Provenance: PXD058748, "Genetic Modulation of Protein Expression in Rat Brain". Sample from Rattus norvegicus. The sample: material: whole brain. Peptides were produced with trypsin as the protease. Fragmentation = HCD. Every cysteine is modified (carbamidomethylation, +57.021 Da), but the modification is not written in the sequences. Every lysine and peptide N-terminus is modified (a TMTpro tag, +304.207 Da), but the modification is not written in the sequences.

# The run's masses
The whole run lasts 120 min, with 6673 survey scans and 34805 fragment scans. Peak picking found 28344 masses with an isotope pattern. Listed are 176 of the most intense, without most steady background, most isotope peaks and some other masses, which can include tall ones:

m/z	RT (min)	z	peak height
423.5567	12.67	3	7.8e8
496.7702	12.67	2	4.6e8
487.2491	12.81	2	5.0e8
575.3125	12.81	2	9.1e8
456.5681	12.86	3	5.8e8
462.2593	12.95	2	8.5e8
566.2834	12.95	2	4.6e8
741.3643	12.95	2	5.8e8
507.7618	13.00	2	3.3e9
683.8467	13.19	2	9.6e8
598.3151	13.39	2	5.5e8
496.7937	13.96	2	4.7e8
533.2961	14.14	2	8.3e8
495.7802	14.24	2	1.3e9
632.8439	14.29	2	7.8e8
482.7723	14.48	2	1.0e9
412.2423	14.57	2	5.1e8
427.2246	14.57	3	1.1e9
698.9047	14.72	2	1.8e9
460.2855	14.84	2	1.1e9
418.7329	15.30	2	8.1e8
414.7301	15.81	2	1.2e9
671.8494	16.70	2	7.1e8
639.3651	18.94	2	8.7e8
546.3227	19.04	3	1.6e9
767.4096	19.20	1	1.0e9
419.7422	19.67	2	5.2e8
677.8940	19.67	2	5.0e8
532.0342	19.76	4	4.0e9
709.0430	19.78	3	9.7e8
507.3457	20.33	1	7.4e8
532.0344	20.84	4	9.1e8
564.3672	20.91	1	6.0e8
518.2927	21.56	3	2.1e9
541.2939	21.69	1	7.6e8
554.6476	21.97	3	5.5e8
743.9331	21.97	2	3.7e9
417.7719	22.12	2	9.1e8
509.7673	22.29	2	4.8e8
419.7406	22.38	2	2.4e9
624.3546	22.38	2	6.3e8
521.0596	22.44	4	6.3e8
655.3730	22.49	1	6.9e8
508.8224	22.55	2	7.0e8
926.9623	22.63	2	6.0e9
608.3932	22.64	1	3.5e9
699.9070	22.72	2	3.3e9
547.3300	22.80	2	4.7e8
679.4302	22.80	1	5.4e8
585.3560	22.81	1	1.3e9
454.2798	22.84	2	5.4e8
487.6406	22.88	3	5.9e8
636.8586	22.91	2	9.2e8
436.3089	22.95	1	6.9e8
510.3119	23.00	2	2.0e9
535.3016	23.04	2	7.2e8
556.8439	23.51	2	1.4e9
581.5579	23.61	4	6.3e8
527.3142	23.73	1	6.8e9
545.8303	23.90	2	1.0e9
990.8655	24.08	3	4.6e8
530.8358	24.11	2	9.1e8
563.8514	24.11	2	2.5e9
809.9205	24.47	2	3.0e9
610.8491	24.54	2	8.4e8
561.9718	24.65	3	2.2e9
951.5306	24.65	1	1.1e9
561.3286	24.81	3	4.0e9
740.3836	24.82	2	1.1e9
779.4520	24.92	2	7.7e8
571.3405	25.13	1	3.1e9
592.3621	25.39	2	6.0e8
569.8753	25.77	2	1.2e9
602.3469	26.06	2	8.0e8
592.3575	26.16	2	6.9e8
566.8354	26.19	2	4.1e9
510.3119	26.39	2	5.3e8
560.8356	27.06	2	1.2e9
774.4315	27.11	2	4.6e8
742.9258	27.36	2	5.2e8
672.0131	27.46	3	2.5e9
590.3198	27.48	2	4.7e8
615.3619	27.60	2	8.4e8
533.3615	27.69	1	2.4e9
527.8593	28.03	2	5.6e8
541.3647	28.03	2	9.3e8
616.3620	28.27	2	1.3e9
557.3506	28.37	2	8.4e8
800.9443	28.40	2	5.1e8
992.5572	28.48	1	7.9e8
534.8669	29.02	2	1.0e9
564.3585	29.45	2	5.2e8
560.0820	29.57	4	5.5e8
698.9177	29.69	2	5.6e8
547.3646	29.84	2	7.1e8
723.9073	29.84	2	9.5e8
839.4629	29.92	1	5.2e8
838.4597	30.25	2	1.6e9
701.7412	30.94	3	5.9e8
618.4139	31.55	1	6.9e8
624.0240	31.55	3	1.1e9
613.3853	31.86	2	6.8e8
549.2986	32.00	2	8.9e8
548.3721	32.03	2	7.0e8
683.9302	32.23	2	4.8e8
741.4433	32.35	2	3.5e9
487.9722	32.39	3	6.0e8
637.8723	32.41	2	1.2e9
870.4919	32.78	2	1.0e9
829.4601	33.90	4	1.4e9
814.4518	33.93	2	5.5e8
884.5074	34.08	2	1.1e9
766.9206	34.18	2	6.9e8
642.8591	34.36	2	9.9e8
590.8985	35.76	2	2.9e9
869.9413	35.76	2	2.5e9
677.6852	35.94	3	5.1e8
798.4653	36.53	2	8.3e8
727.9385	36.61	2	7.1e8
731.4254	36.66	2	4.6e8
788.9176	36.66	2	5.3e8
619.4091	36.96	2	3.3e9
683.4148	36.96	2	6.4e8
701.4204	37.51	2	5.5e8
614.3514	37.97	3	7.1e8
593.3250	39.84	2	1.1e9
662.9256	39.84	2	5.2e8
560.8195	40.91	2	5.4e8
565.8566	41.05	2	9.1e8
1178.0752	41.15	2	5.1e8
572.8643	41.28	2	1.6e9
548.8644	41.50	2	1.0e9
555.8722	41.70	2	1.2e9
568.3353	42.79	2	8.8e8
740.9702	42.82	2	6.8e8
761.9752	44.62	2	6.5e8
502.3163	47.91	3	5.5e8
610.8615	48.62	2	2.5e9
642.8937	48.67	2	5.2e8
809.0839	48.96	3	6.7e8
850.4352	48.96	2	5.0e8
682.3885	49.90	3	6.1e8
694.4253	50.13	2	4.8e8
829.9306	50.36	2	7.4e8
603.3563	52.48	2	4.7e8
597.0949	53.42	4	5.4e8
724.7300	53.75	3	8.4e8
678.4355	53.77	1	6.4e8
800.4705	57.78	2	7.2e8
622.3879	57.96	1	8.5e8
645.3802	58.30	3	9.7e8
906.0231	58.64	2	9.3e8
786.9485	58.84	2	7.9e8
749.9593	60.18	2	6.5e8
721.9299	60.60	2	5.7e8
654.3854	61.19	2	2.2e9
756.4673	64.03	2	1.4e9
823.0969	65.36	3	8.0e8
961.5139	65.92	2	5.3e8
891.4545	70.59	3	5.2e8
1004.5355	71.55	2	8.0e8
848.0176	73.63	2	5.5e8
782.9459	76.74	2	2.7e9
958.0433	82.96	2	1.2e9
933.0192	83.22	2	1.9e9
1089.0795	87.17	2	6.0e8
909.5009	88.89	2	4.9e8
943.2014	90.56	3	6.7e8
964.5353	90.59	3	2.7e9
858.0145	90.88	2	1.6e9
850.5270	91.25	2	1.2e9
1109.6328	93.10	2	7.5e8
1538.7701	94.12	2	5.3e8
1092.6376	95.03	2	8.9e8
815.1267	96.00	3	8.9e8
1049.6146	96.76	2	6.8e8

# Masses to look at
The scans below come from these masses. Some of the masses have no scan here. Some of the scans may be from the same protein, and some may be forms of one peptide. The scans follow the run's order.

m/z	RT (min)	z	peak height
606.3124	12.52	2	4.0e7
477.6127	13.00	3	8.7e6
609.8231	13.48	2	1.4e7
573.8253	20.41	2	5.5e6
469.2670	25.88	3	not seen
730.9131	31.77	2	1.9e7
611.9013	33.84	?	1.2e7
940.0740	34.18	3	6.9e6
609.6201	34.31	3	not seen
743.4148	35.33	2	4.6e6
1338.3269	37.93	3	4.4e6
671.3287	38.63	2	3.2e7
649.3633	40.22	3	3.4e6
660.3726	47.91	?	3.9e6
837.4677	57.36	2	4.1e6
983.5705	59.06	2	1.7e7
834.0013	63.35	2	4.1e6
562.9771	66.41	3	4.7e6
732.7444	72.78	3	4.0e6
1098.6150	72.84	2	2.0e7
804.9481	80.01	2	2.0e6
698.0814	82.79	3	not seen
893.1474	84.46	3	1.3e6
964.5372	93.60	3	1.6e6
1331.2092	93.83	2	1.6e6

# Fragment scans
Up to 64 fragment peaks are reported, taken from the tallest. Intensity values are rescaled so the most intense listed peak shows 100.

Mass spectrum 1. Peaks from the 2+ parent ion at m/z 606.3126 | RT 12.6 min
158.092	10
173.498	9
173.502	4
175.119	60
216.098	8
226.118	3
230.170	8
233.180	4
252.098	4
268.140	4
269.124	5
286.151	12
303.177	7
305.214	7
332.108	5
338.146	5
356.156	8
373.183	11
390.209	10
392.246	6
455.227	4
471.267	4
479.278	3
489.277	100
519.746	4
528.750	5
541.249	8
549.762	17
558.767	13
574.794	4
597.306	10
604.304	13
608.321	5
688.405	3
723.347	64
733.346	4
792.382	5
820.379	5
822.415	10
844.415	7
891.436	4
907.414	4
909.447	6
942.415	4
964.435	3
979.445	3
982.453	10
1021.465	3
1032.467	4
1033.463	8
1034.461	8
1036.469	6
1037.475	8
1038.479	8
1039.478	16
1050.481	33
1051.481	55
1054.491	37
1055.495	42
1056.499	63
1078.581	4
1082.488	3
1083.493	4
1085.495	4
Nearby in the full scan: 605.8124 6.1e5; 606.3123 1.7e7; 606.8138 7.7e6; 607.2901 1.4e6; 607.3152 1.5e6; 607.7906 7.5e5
Peak assignments: 175.119 is y1, 303.177 is y2, 390.209 is y3, 489.277 is y4, 604.304 is y5, 733.346 is y6, 820.379 is y7, 392.246 is b1, 479.278 is b2, 608.321 is b3, 723.347 is b4, 822.415 is b5, 909.447 is b6, 158.092 is y1-17, 286.151 is y2-17, 373.183 is y3-17, 471.267 is y4-18, 891.436 is b6-18, 597.306 is parent-18^2, 216.098 is int. SQ, 332.108 is int. SED, 305.214 is cleaved tag
Proposed peptide: SSEDVSQR
Confidence: firm
Other candidates: n/a
Protein: MAP kinase-activating death domain protein (Madd, O08873)

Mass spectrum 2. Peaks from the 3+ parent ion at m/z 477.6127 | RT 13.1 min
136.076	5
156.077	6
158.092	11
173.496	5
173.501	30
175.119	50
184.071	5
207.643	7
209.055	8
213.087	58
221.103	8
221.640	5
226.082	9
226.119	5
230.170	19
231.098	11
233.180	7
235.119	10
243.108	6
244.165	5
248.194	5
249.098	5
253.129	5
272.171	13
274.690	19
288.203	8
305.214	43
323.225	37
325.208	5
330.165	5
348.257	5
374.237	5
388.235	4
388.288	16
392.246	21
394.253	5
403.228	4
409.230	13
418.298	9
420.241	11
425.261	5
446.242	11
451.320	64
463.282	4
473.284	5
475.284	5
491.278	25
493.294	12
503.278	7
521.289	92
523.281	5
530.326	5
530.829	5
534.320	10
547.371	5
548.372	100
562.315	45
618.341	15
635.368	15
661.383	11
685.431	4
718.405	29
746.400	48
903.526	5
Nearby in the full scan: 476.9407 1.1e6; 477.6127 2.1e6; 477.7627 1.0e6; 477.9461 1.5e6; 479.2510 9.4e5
Peak assignments: 451.320 is y1, 548.372 is y2, 274.690 is y2^2, 685.431 is y3, 392.246 is b1, 521.289 is b2, 618.341 is b3, 746.400 is b4, 503.278 is b2-18, 493.294 is a2, 718.405 is a4, 305.214 is cleaved tag
Proposed peptide: SEPQHPK
Confidence: firm
Other candidates: n/a
Protein: RCG43087, isoform CRA_a (Plekha2, A6IW22)

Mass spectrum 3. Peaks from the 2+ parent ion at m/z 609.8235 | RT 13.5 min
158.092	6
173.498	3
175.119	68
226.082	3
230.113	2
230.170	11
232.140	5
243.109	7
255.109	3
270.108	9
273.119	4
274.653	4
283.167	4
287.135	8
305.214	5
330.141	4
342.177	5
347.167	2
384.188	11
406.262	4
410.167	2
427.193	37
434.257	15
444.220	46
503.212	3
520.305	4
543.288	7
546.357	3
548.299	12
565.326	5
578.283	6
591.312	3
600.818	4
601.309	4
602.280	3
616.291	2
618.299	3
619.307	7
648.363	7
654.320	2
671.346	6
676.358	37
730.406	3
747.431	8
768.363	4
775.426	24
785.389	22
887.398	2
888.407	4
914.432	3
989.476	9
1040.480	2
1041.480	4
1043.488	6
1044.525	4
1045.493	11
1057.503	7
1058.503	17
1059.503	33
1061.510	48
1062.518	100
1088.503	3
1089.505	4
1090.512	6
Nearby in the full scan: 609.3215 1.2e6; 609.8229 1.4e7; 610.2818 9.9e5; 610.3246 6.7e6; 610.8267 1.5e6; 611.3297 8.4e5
Peak assignments: 175.119 is y1, 347.167 is y3, 444.220 is y4, 543.288 is y5, 671.346 is y6, 785.389 is y7, 434.257 is b1, 548.299 is b2, 676.358 is b3, 775.426 is b4, 1044.525 is b7, 158.092 is y1-17, 273.119 is y2-17, 330.141 is y3-17, 427.193 is y4-17, 654.320 is y6-17, 768.363 is y7-17, 406.262 is a1, 520.305 is a2, 648.363 is a3, 747.431 is a4, 600.818 is parent-18^2, 601.309 is parent-17^2, 243.109 is int. NQ, 270.108 is int. PGD, 342.177 is int. NQV, 305.214 is cleaved tag
Proposed peptide: ENQVPGDR
Confidence: firm
Other candidates: n/a
Protein: Calmegin (Clgn, D3ZFS2)

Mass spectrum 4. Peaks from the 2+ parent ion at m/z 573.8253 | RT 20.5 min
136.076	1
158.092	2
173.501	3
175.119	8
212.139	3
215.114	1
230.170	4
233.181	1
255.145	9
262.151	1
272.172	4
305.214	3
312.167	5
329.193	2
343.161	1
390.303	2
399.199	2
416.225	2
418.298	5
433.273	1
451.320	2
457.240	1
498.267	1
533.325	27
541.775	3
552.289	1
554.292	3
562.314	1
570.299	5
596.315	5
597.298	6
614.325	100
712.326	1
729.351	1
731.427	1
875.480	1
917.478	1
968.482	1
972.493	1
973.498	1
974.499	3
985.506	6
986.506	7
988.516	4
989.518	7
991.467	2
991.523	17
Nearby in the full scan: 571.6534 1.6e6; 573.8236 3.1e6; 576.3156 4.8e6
Peak assignments: 175.119 is y1, 272.172 is y2, 329.193 is y3, 416.225 is y4, 614.325 is y6, 729.351 is y7, 418.298 is b1, 533.325 is b2, 731.427 is b4, 875.480 is b6, 158.092 is y1-17, 255.145 is y2-17, 312.167 is y3-17, 399.199 is y4-17, 596.315 is y6-18, 597.298 is y6-17, 712.326 is y7-17, 390.303 is a1, 343.161 is int. PTSG, 305.214 is cleaved tag
Proposed peptide: LDPTSGPR
Confidence: firm
Other candidates: n/a
Protein: LIM domain 7 (Lmo7, A0ABK0LP56)

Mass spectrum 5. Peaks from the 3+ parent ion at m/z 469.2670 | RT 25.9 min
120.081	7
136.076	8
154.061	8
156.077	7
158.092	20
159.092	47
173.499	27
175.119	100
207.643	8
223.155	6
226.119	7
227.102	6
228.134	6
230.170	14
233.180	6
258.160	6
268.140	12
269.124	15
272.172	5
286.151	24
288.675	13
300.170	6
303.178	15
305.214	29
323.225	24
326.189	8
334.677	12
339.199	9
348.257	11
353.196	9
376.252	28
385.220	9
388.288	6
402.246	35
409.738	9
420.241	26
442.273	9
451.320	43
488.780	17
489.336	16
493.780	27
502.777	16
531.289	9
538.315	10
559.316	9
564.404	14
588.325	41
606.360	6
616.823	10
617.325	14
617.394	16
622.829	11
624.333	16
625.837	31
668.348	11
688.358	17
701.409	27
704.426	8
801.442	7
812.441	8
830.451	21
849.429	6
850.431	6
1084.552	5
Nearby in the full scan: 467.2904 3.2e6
Peak assignments: 175.119 is y1, 303.178 is y2, 402.246 is y3, 588.325 is y4, 701.409 is y5, 830.451 is y6, 493.780 is y7^2, 420.241 is b1, 288.675 is b2^2, 353.196 is b3^2, 409.738 is b4^2, 502.777 is b5^2, 158.092 is y1-17, 286.151 is y2-17, 385.220 is y3-17, 812.441 is y6-18, 559.316 is b2-17, 688.358 is b3-17, 801.442 is b4-17, 228.134 is int. VQ, 300.170 is int. LW, 159.092 is Imm-W, 305.214 is cleaved tag
Proposed peptide: DRELWVQR
Confidence: firm
Other candidates: n/a
Protein: Ubiquitin-fold modifier-conjugating enzyme 1 (Ufc1, Q6BBI8)

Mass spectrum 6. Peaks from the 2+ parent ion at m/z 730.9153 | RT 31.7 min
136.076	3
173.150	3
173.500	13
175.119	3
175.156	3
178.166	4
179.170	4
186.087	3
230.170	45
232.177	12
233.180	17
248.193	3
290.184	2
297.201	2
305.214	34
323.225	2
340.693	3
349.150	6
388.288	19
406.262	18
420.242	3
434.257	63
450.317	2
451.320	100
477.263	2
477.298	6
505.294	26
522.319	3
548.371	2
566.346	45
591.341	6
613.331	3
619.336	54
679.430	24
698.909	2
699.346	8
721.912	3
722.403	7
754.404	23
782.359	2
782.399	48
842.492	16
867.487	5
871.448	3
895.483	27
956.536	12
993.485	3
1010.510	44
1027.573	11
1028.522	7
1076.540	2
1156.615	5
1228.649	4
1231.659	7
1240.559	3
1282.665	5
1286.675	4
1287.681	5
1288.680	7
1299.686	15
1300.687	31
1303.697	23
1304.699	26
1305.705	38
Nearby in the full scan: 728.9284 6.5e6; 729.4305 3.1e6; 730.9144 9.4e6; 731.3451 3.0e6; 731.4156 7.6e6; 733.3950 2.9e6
Peak assignments: 451.320 is y1, 566.346 is y2, 679.430 is y3, 842.492 is y4, 956.536 is y5, 1027.573 is y6, 434.257 is b1, 505.294 is b2, 619.336 is b3, 782.399 is b4, 895.483 is b5, 1010.510 is b6, 993.485 is b6-17, 406.262 is a1, 477.298 is a2, 591.341 is a3, 754.404 is a4, 867.487 is a5, 721.912 is parent-18^2, 722.403 is parent-17^2, 186.087 is int. AN, 349.150 is int. ANY, 136.076 is Imm-Y, 305.214 is cleaved tag
Proposed peptide: EANYIDK
Confidence: firm
Other candidates: n/a
Protein: Quinone oxidoreductase (Cryz, Q6AYT0)

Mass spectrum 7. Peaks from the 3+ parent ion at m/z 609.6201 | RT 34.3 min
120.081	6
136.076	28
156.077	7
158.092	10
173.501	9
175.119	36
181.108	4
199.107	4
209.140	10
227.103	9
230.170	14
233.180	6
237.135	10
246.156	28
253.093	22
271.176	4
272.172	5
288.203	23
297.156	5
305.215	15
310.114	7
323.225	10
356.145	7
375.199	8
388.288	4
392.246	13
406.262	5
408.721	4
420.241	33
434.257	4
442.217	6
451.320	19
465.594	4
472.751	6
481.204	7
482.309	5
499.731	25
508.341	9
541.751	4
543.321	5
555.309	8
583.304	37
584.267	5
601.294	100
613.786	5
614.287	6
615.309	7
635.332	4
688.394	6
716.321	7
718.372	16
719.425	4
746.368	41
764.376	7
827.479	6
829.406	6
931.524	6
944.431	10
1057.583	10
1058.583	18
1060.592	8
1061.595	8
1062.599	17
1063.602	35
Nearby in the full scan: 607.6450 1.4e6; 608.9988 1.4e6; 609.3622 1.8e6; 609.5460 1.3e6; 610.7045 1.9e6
Peak assignments: 175.119 is y1, 246.156 is y2, 375.199 is y3, 601.294 is y5, 716.321 is y6, 829.406 is y7, 944.431 is y8, 420.241 is b1, 583.304 is b2, 746.368 is b3, 442.217 is b4^2, 499.731 is b5^2, 613.786 is b7^2, 158.092 is y1-17, 584.267 is y5-17, 392.246 is a1, 555.309 is a2, 718.372 is a3, 199.107 is int. PE-28, 227.103 is int. PE, 253.093 is int. HD, 356.145 is int. PEE, 481.204 is int. HDLD, 136.076 is Imm-Y, 305.215 is cleaved tag, 614.287 is b7^2 iso1
Proposed peptide: DYYHDLDPEEAR
Confidence: firm
Other candidates: n/a
Protein: Heat shock protein family A (Hsp70) member 12B (Hspa12b, A0A8I5Y935)

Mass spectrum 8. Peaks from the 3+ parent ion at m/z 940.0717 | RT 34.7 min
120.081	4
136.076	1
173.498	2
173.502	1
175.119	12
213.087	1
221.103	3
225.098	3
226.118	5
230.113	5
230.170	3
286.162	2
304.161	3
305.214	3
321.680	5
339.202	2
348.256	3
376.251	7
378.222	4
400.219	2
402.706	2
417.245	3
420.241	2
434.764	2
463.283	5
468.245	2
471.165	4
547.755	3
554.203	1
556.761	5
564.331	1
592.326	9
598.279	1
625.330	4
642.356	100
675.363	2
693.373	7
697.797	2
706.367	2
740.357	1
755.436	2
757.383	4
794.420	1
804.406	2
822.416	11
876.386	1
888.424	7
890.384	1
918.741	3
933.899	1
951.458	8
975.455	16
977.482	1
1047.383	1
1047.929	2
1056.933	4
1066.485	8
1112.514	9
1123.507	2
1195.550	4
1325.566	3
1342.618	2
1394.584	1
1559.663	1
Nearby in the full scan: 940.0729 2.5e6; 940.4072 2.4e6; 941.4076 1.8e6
Peak assignments: 175.119 is y1, 304.161 is y2, 417.245 is y3, 642.356 is y5, 321.680 is y5^2, 757.383 is y6, 888.424 is y7, 975.455 is y8, 1112.514 is y9, 556.761 is y9^2, 933.899 is y16^2, 376.251 is b1, 463.283 is b2, 592.326 is b3, 693.373 is b4, 822.416 is b5, 951.458 is b6, 400.219 is y3-17, 625.330 is y5-17, 740.357 is y6-17, 547.755 is y9-18^2, 1195.550 is y10-64, 1342.618 is y11-64, 675.363 is b4-18, 804.406 is b5-18, 1394.584 is b11-17, 348.256 is a1, 564.331 is a3, 794.420 is a5, 213.087 is int. DP, 225.098 is int. HS, 226.118 is int. PQ, 339.202 is int. PQL, 468.245 is int. PQLE, 471.165 is int. HSMD, 120.081 is Imm-F, 305.214 is cleaved tag
Proposed peptide: ASETEENGSDSFM(ox)HSMDPQLER selected as M+1
Confidence: good
Other candidates: n/a

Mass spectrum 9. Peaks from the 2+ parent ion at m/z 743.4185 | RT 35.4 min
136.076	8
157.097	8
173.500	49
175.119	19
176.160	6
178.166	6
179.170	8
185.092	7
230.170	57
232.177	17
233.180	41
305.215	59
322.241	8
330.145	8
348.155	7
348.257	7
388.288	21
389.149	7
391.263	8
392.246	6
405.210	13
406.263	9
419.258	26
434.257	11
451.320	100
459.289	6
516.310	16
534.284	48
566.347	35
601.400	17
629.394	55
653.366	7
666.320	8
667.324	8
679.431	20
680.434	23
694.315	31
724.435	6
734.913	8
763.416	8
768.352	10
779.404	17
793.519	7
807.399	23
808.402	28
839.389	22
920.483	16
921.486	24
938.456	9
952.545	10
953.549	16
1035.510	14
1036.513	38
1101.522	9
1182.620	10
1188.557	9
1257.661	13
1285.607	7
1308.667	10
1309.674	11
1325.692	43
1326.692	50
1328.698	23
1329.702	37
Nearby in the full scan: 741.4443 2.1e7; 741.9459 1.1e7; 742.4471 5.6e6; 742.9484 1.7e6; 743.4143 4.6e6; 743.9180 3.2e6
Peak assignments: 451.320 is y1, 566.347 is y2, 679.431 is y3, 952.545 is y5, 419.258 is b1, 534.284 is b2, 694.315 is b3, 807.399 is b4, 920.483 is b5, 1035.510 is b6, 391.263 is a1, 666.320 is a3, 779.404 is a4, 389.149 is int. DCI, 305.215 is cleaved tag
Proposed peptide: NDCIIDK
Confidence: good
Other candidates: n/a
Protein: Glucocorticoid receptor (Nr3c1, P06536) (or a close relative)

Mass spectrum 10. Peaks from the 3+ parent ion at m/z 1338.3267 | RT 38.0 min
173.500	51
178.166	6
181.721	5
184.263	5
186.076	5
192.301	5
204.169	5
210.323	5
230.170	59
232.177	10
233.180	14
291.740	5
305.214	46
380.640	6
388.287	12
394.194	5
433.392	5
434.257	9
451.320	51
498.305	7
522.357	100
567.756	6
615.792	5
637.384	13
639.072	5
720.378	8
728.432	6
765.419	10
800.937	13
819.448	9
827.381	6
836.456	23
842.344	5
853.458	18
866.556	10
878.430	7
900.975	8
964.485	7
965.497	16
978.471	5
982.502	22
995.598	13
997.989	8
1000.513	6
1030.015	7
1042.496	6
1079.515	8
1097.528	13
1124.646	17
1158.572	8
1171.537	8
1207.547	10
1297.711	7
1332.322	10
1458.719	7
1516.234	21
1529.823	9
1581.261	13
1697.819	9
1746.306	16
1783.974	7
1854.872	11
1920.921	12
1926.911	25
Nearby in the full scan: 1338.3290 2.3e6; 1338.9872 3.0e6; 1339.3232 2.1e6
Peak assignments: 451.320 is y1, 522.357 is y2, 637.384 is y3, 853.458 is y5, 982.502 is y6, 1097.528 is y7, 1529.823 is y8, 765.419 is y8^2, 800.937 is y9^2, 836.456 is y10^2, 900.975 is y11^2, 965.497 is y12^2, 1030.015 is y13^2, 1158.572 is y16^2, 434.257 is b1, 866.556 is b2, 995.598 is b3, 498.305 is b3^2, 1124.646 is b4, 720.378 is b7^2, 1042.496 is b13^2, 1171.537 is b15^2, 1458.719 is b18^2, 1516.234 is b19^2, 1746.306 is b23^2, 964.485 is y6-18, 1079.515 is y7-18, 1332.322 is parent-18^3, 305.214 is cleaved tag
Proposed peptide: EKEEGEEEEGAEEEEAAKDESEDAK
Confidence: firm
Other candidates: n/a
Protein: Neurofilament light polypeptide (Nefl, P19527)

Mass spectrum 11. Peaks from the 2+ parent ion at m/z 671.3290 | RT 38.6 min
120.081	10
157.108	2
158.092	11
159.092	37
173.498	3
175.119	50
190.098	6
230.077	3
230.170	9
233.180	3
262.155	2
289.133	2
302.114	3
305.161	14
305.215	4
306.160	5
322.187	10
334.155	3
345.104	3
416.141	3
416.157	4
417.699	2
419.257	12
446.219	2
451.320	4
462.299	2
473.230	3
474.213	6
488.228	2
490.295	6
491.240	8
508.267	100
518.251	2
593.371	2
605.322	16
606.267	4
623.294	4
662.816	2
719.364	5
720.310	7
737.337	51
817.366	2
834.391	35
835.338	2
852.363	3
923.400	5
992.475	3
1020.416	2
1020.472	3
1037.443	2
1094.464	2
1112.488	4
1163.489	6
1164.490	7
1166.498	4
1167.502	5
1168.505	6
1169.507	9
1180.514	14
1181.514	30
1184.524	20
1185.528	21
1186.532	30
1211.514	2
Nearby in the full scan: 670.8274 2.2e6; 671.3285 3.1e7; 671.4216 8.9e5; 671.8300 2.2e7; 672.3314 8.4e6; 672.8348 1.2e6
Peak assignments: 175.119 is y1, 322.187 is y2, 508.267 is y3, 623.294 is y4, 737.337 is y5, 852.363 is y6, 923.400 is y7, 419.257 is b1, 490.295 is b2, 605.322 is b3, 719.364 is b4, 834.391 is b5, 1020.472 is b6, 157.108 is y1-18, 158.092 is y1-17, 305.161 is y2-17, 491.240 is y3-17, 606.267 is y4-17, 720.310 is y5-17, 835.338 is y6-17, 817.366 is b5-17, 462.299 is a2, 992.475 is a6, 662.816 is parent-17^2, 230.077 is int. DN, 302.114 is int. DW, 306.160 is int. WF-28, 334.155 is int. WF, 345.104 is int. DND, 416.141 is int. ADND, 416.157 is int. NDW, 120.081 is Imm-F, 159.092 is Imm-W, 305.215 is cleaved tag
Proposed peptide: NADNDWFR
Confidence: firm
Other candidates: n/a
Protein: Ubiquitin-fold modifier-conjugating enzyme 1 (Ufc1, Q6BBI8)

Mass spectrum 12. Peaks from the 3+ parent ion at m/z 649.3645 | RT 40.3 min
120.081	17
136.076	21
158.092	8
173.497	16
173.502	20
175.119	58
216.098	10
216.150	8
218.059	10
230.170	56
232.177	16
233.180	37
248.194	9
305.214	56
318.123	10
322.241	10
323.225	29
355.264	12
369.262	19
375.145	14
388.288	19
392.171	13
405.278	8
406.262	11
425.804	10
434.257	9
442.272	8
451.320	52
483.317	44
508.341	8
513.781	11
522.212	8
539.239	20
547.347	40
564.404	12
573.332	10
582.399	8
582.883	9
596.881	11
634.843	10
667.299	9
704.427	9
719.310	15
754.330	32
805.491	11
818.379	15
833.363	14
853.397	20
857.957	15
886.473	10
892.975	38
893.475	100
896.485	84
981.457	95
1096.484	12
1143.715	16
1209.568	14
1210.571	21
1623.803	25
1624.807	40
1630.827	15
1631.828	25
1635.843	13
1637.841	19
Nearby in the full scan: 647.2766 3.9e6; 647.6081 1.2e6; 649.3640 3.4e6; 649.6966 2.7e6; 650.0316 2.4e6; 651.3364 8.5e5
Peak assignments: 175.119 is y1, 392.171 is y3, 539.239 is y4, 667.299 is y5, 754.330 is y6, 853.397 is y7, 981.457 is y8, 1096.484 is y9, 1209.568 is y10, 369.262 is b1^2, 425.804 is b2^2, 483.317 is b3^2, 547.347 is b4^2, 596.881 is b5^2, 704.427 is b7^2, 158.092 is y1-17, 318.123 is y2-17, 375.145 is y3-17, 522.212 is y4-17, 120.081 is Imm-F, 305.214 is cleaved tag, 1210.571 is y10 iso1
Proposed peptide: KLDQVSQFGCR
Confidence: firm
Other candidates: n/a
Protein: Protein O-GlcNAcase (Oga, Q8VIJ5)

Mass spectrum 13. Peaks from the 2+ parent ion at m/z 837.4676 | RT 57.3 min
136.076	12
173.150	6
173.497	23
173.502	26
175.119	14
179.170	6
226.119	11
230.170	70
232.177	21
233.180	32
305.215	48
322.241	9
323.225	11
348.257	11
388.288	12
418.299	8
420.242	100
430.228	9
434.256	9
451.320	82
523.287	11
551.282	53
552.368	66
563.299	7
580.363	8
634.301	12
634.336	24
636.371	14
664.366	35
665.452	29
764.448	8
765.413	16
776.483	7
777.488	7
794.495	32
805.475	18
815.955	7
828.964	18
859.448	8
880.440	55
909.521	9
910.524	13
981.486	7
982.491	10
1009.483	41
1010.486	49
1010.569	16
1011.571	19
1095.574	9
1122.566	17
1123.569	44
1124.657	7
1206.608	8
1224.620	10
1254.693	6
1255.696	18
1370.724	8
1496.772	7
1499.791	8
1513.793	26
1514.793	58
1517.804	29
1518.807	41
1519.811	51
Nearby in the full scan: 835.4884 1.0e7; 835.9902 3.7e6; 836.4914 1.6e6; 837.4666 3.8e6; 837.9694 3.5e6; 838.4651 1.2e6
Peak assignments: 451.320 is y1, 552.368 is y2, 665.452 is y3, 794.495 is y4, 909.521 is y5, 1010.569 is y6, 1254.693 is y8, 420.242 is b1, 551.282 is b2, 664.366 is b3, 765.413 is b4, 880.440 is b5, 1009.483 is b6, 1122.566 is b7, 776.483 is y4-18, 523.287 is a2, 636.371 is a3, 981.486 is a6, 305.215 is cleaved tag, 1010.486 is b6 iso1, 1011.571 is y6 iso1
Proposed peptide: DMLTDEITK
Confidence: firm
Other candidates: n/a
Protein: Focadhesin (Focad, F1LU27)

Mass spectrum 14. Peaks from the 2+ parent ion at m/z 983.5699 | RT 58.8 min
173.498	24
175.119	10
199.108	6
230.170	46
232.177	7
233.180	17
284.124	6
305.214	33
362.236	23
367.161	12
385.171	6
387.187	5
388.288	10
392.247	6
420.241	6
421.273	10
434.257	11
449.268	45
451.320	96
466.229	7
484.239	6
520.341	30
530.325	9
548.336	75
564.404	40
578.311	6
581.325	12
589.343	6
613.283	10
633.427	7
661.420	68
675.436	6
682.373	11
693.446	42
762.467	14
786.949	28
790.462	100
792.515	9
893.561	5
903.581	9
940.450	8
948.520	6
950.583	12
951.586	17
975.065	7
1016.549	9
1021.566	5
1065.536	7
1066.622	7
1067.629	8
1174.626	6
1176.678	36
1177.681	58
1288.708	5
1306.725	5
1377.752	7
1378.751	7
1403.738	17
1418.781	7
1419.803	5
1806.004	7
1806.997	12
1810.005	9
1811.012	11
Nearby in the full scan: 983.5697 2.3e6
Peak assignments: 451.320 is y1, 564.404 is y2, 693.446 is y3, 792.515 is y4, 893.561 is y5, 950.583 is y6, 1176.678 is y8, 362.236 is b1, 449.268 is b2, 548.336 is b3, 661.420 is b4, 790.462 is b5, 1016.549 is b7, 1174.626 is b9, 675.436 is y3-18, 530.325 is b3-18, 421.273 is a2, 520.341 is a3, 633.427 is a4, 762.467 is a5, 975.065 is parent-17^2, 284.124 is int. PEG, 385.171 is int. PEGT, 387.187 is int. EGTV, 484.239 is int. PEGTV, 613.283 is int. PEGTVE, 305.214 is cleaved tag
Proposed peptide: GSVLEPEGTVEIK
Confidence: firm
Other candidates: n/a
Protein: Acetyl-CoA carboxylase 1 (Acaca, P11497)

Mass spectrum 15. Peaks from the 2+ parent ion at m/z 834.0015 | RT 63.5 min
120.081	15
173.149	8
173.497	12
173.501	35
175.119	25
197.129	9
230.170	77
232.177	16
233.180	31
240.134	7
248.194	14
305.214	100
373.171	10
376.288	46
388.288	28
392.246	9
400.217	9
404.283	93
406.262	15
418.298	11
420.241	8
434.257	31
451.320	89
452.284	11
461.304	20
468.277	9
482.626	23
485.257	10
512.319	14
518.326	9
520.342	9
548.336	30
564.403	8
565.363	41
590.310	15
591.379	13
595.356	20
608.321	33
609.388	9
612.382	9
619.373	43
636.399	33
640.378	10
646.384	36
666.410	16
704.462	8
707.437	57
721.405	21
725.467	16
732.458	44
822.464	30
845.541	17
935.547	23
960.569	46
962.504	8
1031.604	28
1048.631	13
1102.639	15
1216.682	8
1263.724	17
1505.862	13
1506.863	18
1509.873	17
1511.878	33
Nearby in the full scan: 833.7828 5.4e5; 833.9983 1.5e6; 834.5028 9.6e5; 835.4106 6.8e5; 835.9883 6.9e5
Peak assignments: 451.320 is y1, 565.363 is y2, 636.399 is y3, 707.437 is y4, 822.464 is y5, 935.547 is y6, 468.277 is y6^2, 1048.631 is y7, 1263.724 is y10, 404.283 is b1, 461.304 is b2, 548.336 is b3, 619.373 is b4, 732.458 is b5, 845.541 is b6, 960.569 is b7, 1031.604 is b8, 1102.639 is b9, 1216.682 is b10, 376.288 is a1, 520.342 is a3, 591.379 is a4, 704.462 is a5, 305.214 is cleaved tag
Proposed peptide: VGSALLDAANK
Confidence: firm
Other candidates: n/a
Protein: Cadherin EGF LAG seven-pass G-type receptor 2 (Celsr2, Q9QYP2)

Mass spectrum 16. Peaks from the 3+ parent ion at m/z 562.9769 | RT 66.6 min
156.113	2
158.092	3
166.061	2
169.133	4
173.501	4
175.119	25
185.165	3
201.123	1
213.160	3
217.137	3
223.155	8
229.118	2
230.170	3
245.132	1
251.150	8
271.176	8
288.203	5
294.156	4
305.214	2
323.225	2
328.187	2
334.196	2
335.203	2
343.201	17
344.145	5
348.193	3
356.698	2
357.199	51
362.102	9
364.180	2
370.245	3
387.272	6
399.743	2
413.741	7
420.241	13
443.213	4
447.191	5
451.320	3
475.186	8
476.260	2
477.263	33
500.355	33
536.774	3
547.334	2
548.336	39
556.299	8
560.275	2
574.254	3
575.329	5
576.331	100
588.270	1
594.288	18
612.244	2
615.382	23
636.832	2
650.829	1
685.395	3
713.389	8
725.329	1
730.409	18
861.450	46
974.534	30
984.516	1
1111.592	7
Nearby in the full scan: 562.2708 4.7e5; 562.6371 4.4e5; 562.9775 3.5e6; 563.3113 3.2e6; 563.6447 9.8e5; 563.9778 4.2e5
Peak assignments: 175.119 is y1, 288.203 is y2, 387.272 is y3, 500.355 is y4, 615.382 is y5, 730.409 is y6, 861.450 is y7, 974.534 is y8, 1111.592 is y9, 556.299 is y9^2, 420.241 is b1, 477.263 is b2, 576.331 is b3, 713.389 is b4, 357.199 is b4^2, 413.741 is b5^2, 536.774 is b7^2, 594.288 is b8^2, 650.829 is b9^2, 158.092 is y1-17, 271.176 is y2-17, 370.245 is y3-17, 348.193 is b4-18^2, 548.336 is a3, 685.395 is a4, 185.165 is int. IV-28, 201.123 is int. DI-28, 213.160 is int. IV, 217.137 is int. LM-28, 223.155 is int. HL-28, 229.118 is int. DI, 245.132 is int. LM, 251.150 is int. HL, 294.156 is int. GVH, 328.187 is int. DIV, 344.145 is int. DDI, 362.102 is int. MDD, 443.213 is int. DDIV, 475.186 is int. LMDD, 305.214 is cleaved tag
Proposed peptide: DGVHLMDDIVIR
Confidence: firm
Other candidates: n/a
Protein: 1,5-anhydro-D-fructose reductase (Akr1e2, Q5U1Y4)

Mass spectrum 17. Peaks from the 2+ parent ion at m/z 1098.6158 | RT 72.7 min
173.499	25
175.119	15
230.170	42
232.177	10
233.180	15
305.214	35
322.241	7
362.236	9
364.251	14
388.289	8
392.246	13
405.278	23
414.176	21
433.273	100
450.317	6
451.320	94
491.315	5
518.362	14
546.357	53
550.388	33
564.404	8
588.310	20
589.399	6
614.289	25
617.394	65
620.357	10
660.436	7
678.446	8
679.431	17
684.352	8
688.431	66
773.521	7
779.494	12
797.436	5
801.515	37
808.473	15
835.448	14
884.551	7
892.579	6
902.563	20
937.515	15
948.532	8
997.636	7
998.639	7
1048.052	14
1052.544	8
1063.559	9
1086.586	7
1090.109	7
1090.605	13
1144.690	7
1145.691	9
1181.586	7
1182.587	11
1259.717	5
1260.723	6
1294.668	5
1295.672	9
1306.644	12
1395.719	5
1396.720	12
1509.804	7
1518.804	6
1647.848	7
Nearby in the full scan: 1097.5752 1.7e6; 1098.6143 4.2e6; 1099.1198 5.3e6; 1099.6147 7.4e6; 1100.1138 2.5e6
Peak assignments: 451.320 is y1, 550.388 is y2, 679.431 is y3, 808.473 is y4, 937.515 is y5, 1052.544 is y6, 1181.586 is y7, 1294.668 is y8, 1395.719 is y9, 433.273 is b1, 546.357 is b2, 617.394 is b3, 688.431 is b4, 801.515 is b5, 902.563 is b6, 1144.690 is b8, 1259.717 is b9, 884.551 is b6-18, 997.636 is b7-18, 405.278 is a1, 518.362 is a2, 589.399 is a3, 660.436 is a4, 773.521 is a5, 1090.109 is parent-17^2, 305.214 is cleaved tag, 998.639 is b7-18 iso1, 1090.605 is parent-17^2 iso1, 1145.691 is b8 iso1, 1260.723 is b9 iso1
Proposed peptide: QLAALTLEDEEEVK
Confidence: firm
Other candidates: n/a
Protein: 1-phosphatidylinositol 4,5-bisphosphate phosphodiesterase beta-1 (Plcb1, P10687)
Another precursor seems to contribute: SVETNIDQDITNLK [z=2] - 491.315 is b2, 564.404 is y2, 620.357 is b3, 678.446 is y3, 779.494 is y4, 835.448 is b5, 892.579 is y5, 948.532 is b6, 1063.559 is b7, 1306.644 is b9

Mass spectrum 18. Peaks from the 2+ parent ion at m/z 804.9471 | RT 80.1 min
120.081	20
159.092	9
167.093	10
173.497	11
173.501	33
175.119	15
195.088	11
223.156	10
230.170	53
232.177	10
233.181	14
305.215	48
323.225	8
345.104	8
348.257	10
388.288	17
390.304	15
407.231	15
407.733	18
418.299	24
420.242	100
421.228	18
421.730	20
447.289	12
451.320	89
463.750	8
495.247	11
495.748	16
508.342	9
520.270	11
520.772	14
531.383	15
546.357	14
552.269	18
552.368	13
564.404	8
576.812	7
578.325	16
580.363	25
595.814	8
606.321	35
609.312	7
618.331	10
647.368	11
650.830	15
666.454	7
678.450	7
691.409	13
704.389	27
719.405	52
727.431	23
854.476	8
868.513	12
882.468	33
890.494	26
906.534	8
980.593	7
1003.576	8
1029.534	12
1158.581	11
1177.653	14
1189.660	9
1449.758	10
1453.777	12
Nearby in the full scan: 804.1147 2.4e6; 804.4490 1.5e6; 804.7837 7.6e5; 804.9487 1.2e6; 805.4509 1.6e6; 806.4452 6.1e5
Peak assignments: 451.320 is y1, 580.363 is y2, 727.431 is y3, 890.494 is y4, 1003.576 is y5, 1189.660 is y6, 420.242 is b1, 606.321 is b2, 719.405 is b3, 882.468 is b4, 1029.534 is b5, 1158.581 is b6, 578.325 is a2, 691.409 is a3, 854.476 is a4, 120.081 is Imm-F, 159.092 is Imm-W, 305.215 is cleaved tag
Proposed peptide: DWLYFEK
Confidence: firm
Other candidates: n/a
Protein: Heat shock protein family A (Hsp70) member 12B (Hspa12b, A0A8I5Y935)

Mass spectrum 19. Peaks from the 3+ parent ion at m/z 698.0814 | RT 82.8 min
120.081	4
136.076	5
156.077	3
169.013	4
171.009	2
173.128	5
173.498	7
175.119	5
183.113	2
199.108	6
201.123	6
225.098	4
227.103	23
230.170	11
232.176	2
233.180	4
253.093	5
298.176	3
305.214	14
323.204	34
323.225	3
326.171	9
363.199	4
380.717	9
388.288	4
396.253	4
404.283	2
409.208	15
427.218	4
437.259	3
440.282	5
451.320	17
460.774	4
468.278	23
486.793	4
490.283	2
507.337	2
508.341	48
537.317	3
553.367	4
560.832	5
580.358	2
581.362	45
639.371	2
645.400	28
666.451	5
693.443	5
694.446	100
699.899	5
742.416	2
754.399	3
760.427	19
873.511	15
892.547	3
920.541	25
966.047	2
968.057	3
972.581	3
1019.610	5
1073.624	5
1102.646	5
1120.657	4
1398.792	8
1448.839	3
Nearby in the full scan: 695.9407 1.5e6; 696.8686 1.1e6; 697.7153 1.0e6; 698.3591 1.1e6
Peak assignments: 451.320 is y1, 508.341 is y2, 645.400 is y3, 323.204 is y3^2, 760.427 is y4, 380.717 is y4^2, 873.511 is y5, 437.259 is y5^2, 972.581 is y6, 486.793 is y6^2, 1073.624 is y7, 537.317 is y7^2, 1398.792 is y10, 699.899 is y10^2, 468.278 is b1, 581.362 is b2, 694.446 is b3, 920.541 is b5, 1019.610 is b6, 1120.657 is b7, 742.416 is y4-18, 1102.646 is b7-18, 440.282 is a1, 553.367 is a2, 666.451 is a3, 892.547 is a5, 173.128 is int. VT-28, 183.113 is int. VT-18, 199.108 is int. PE-28, 201.123 is int. VT, 225.098 is int. DH-28, 227.103 is int. PE, 253.093 is int. DH, 326.171 is int. PEV, 427.218 is int. PEVT, 639.371 is int. PEVTVL, 136.076 is Imm-Y, 305.214 is cleaved tag
Proposed peptide: YLLPEVTVLDHGK
Confidence: firm
Other candidates: n/a
Protein: protein-serine/threonine phosphatase (Ctdspl, M0R4W4)

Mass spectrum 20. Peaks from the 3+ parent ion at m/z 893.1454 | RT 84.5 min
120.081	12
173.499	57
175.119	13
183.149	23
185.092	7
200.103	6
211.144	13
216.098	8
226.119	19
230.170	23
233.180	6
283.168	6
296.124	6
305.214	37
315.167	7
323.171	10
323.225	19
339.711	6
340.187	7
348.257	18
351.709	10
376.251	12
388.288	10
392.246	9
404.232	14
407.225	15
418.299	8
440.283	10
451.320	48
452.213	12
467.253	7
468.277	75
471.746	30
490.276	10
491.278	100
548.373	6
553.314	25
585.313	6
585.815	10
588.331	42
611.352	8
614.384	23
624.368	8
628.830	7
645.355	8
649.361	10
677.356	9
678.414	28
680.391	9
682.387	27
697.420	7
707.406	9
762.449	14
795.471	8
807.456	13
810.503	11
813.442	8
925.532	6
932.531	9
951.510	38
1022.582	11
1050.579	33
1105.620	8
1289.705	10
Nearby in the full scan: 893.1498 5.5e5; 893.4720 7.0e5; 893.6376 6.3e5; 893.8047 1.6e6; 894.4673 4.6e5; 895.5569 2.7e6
Peak assignments: 451.320 is y1, 614.384 is y2, 468.277 is b1, 678.414 is b3, 807.456 is b4, 951.510 is b6, 1050.579 is b7, 697.420 is y3-64, 810.503 is y4-64, 925.532 is y5-64, 440.283 is a1, 1022.582 is a7, 340.187 is int. PLE, 305.214 is cleaved tag
Proposed peptide: YPLESGVPLPSPM(ox)DLM(ox)YK
Confidence: good
Other candidates: n/a
Protein: 1-phosphatidylinositol 4,5-bisphosphate phosphodiesterase beta-1 (Plcb1, P10687)

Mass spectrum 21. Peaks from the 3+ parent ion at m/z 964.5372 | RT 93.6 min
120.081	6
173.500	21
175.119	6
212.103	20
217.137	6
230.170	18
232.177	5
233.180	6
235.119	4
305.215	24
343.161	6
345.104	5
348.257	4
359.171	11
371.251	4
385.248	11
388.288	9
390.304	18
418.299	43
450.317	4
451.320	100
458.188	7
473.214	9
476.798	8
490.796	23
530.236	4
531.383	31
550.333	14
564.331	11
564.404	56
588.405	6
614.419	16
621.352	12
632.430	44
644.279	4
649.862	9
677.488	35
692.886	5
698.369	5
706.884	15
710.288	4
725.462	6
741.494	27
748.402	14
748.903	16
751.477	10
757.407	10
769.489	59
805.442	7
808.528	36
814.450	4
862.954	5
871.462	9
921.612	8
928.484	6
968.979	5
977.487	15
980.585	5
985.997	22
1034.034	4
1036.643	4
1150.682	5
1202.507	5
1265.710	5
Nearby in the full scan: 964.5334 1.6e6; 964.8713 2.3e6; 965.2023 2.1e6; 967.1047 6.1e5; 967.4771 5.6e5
Peak assignments: 451.320 is y1, 564.404 is y2, 677.488 is y3, 808.528 is y4, 921.612 is y5, 1036.643 is y6, 1150.682 is y7, 1265.710 is y8, 418.299 is b1, 531.383 is b2, 632.430 is b3, 769.489 is b4, 385.248 is b4^2, 980.585 is b6, 490.796 is b6^2, 564.331 is b7^2, 621.352 is b8^2, 649.862 is b9^2, 706.884 is b10^2, 757.407 is b11^2, 871.462 is b13^2, 928.484 is b14^2, 985.997 is b15^2, 614.419 is b3-18, 751.477 is b4-18, 698.369 is b10-17^2, 748.402 is b11-18^2, 805.442 is b12-17^2, 862.954 is b13-17^2, 977.487 is b15-17^2, 1034.034 is b16-17^2, 390.304 is a1, 741.494 is a4, 212.103 is int. PN, 235.119 is int. HP, 343.161 is int. LDN, 345.104 is int. DND, 359.171 is int. PNF, 458.188 is int. LDND, 473.214 is int. PNFN, 530.236 is int. PNFNG, 644.279 is int. PNFNGN, 120.081 is Imm-F, 305.215 is cleaved tag, 748.903 is b11-18^2 iso1
Proposed peptide: IITHPNFNGNTLDNDIMLIK
Confidence: firm
Other candidates: n/a
Protein: Trypsin (P00761, Sus scrofa), a common contaminant

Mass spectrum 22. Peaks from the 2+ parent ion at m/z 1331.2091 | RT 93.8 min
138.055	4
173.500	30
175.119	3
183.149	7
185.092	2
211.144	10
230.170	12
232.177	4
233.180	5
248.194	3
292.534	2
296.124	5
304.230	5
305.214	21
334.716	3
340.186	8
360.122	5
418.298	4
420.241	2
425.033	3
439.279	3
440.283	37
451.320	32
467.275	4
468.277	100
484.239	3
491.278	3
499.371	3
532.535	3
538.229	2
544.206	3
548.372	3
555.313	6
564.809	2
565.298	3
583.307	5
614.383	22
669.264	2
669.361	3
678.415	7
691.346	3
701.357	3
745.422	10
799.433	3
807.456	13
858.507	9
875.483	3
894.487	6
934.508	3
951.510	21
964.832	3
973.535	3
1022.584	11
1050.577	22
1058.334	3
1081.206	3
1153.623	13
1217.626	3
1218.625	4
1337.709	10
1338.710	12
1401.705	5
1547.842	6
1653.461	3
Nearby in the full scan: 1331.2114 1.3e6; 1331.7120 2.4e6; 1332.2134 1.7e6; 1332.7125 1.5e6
Against scan 20, the neutral mass is about 16.01 Da lighter. Shared peaks include scan 20's b1, b3, b4, b6, b7, y1 and y2.
Peak assignments: 451.320 is y1, 614.383 is y2, 745.422 is y3, 858.507 is y4, 973.535 is y5, 1217.626 is y7, 1401.705 is y9, 701.357 is y9^2, 468.277 is b1, 678.415 is b3, 807.456 is b4, 894.487 is b5, 951.510 is b6, 1050.577 is b7, 1153.623 is y7-64, 1337.709 is y9-64, 669.361 is y9-64^2, 1547.842 is y11-64, 440.283 is a1, 1022.584 is a7, 183.149 is int. PL-28, 185.092 is int. PS, 211.144 is int. PL, 340.186 is int. PLE, 360.122 is int. PM(ox)D, 484.239 is int. PLESG, 544.206 is int. PSPM(ox)D, 583.307 is int. PLESGV, 305.214 is cleaved tag, 1218.625 is y7 iso1, 1338.710 is y9-64 iso1
Proposed peptide: YPLESGVPLPSPM(ox)DLMYK
Confidence: firm
Other candidates: n/a
Protein: 1-phosphatidylinositol 4,5-bisphosphate phosphodiesterase beta-1 (Plcb1, P10687)

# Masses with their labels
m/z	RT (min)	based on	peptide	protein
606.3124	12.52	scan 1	SSEDVSQR	Madd
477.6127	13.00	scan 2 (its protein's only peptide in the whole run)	SEPQHPK	Plekha2 (rests on one peptide)
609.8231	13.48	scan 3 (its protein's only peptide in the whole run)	ENQVPGDR	Clgn (rests on one peptide)
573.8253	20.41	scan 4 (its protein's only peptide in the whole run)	LDPTSGPR	Lmo7 (rests on one peptide)
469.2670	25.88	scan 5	DRELWVQR	Ufc1
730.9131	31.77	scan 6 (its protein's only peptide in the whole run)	EANYIDK	Cryz (rests on one peptide)
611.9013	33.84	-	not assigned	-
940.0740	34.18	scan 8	ASETEENGSDSFM(ox)HSMDPQLER selected as M+1	-
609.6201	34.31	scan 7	DYYHDLDPEEAR	Hspa12b
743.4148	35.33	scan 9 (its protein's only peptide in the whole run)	NDCIIDK	Nr3c1 (or a close relative) (rests on one peptide)
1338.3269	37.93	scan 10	EKEEGEEEEGAEEEEAAKDESEDAK	Nefl
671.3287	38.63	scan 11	NADNDWFR	Ufc1
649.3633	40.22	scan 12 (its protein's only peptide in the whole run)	KLDQVSQFGCR	Oga (rests on one peptide)
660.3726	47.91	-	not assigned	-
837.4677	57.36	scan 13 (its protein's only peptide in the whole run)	DMLTDEITK	Focad (rests on one peptide)
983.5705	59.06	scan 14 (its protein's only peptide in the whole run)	GSVLEPEGTVEIK	Acaca (rests on one peptide)
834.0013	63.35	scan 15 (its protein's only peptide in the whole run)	VGSALLDAANK	Celsr2 (rests on one peptide)
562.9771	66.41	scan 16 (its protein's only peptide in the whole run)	DGVHLMDDIVIR	Akr1e2 (rests on one peptide)
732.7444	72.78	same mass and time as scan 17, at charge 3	QLAALTLEDEEEVK	Plcb1
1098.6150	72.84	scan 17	QLAALTLEDEEEVK	Plcb1
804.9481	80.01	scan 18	DWLYFEK	Hspa12b
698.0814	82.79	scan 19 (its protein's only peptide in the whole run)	YLLPEVTVLDHGK	Ctdspl (rests on one peptide)
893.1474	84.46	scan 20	YPLESGVPLPSPM(ox)DLM(ox)YK	Plcb1
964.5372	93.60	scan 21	IITHPNFNGNTLDNDIMLIK	Trypsin (P00761) of Sus scrofa, a contaminant
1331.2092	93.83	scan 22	YPLESGVPLPSPM(ox)DLMYK	Plcb1

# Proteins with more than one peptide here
- Scans 5 and 11: 2 peptides of Ubiquitin-fold modifier-conjugating enzyme 1 (Ufc1, Q6BBI8). These scans cover residues 24-31 and 48-55 of its 167 residues.
- Scans 7 and 18: 2 peptides of Heat shock protein family A (Hsp70) member 12B (Hspa12b, A0A8I5Y935). These scans cover residues 124-142 of its 705 residues.
- Scans 17, 20 and 22: 2 peptides of 1-phosphatidylinositol 4,5-bisphosphate phosphodiesterase beta-1 (Plcb1, P10687). These scans cover residues 444-461 and 826-839 of its 1216 residues.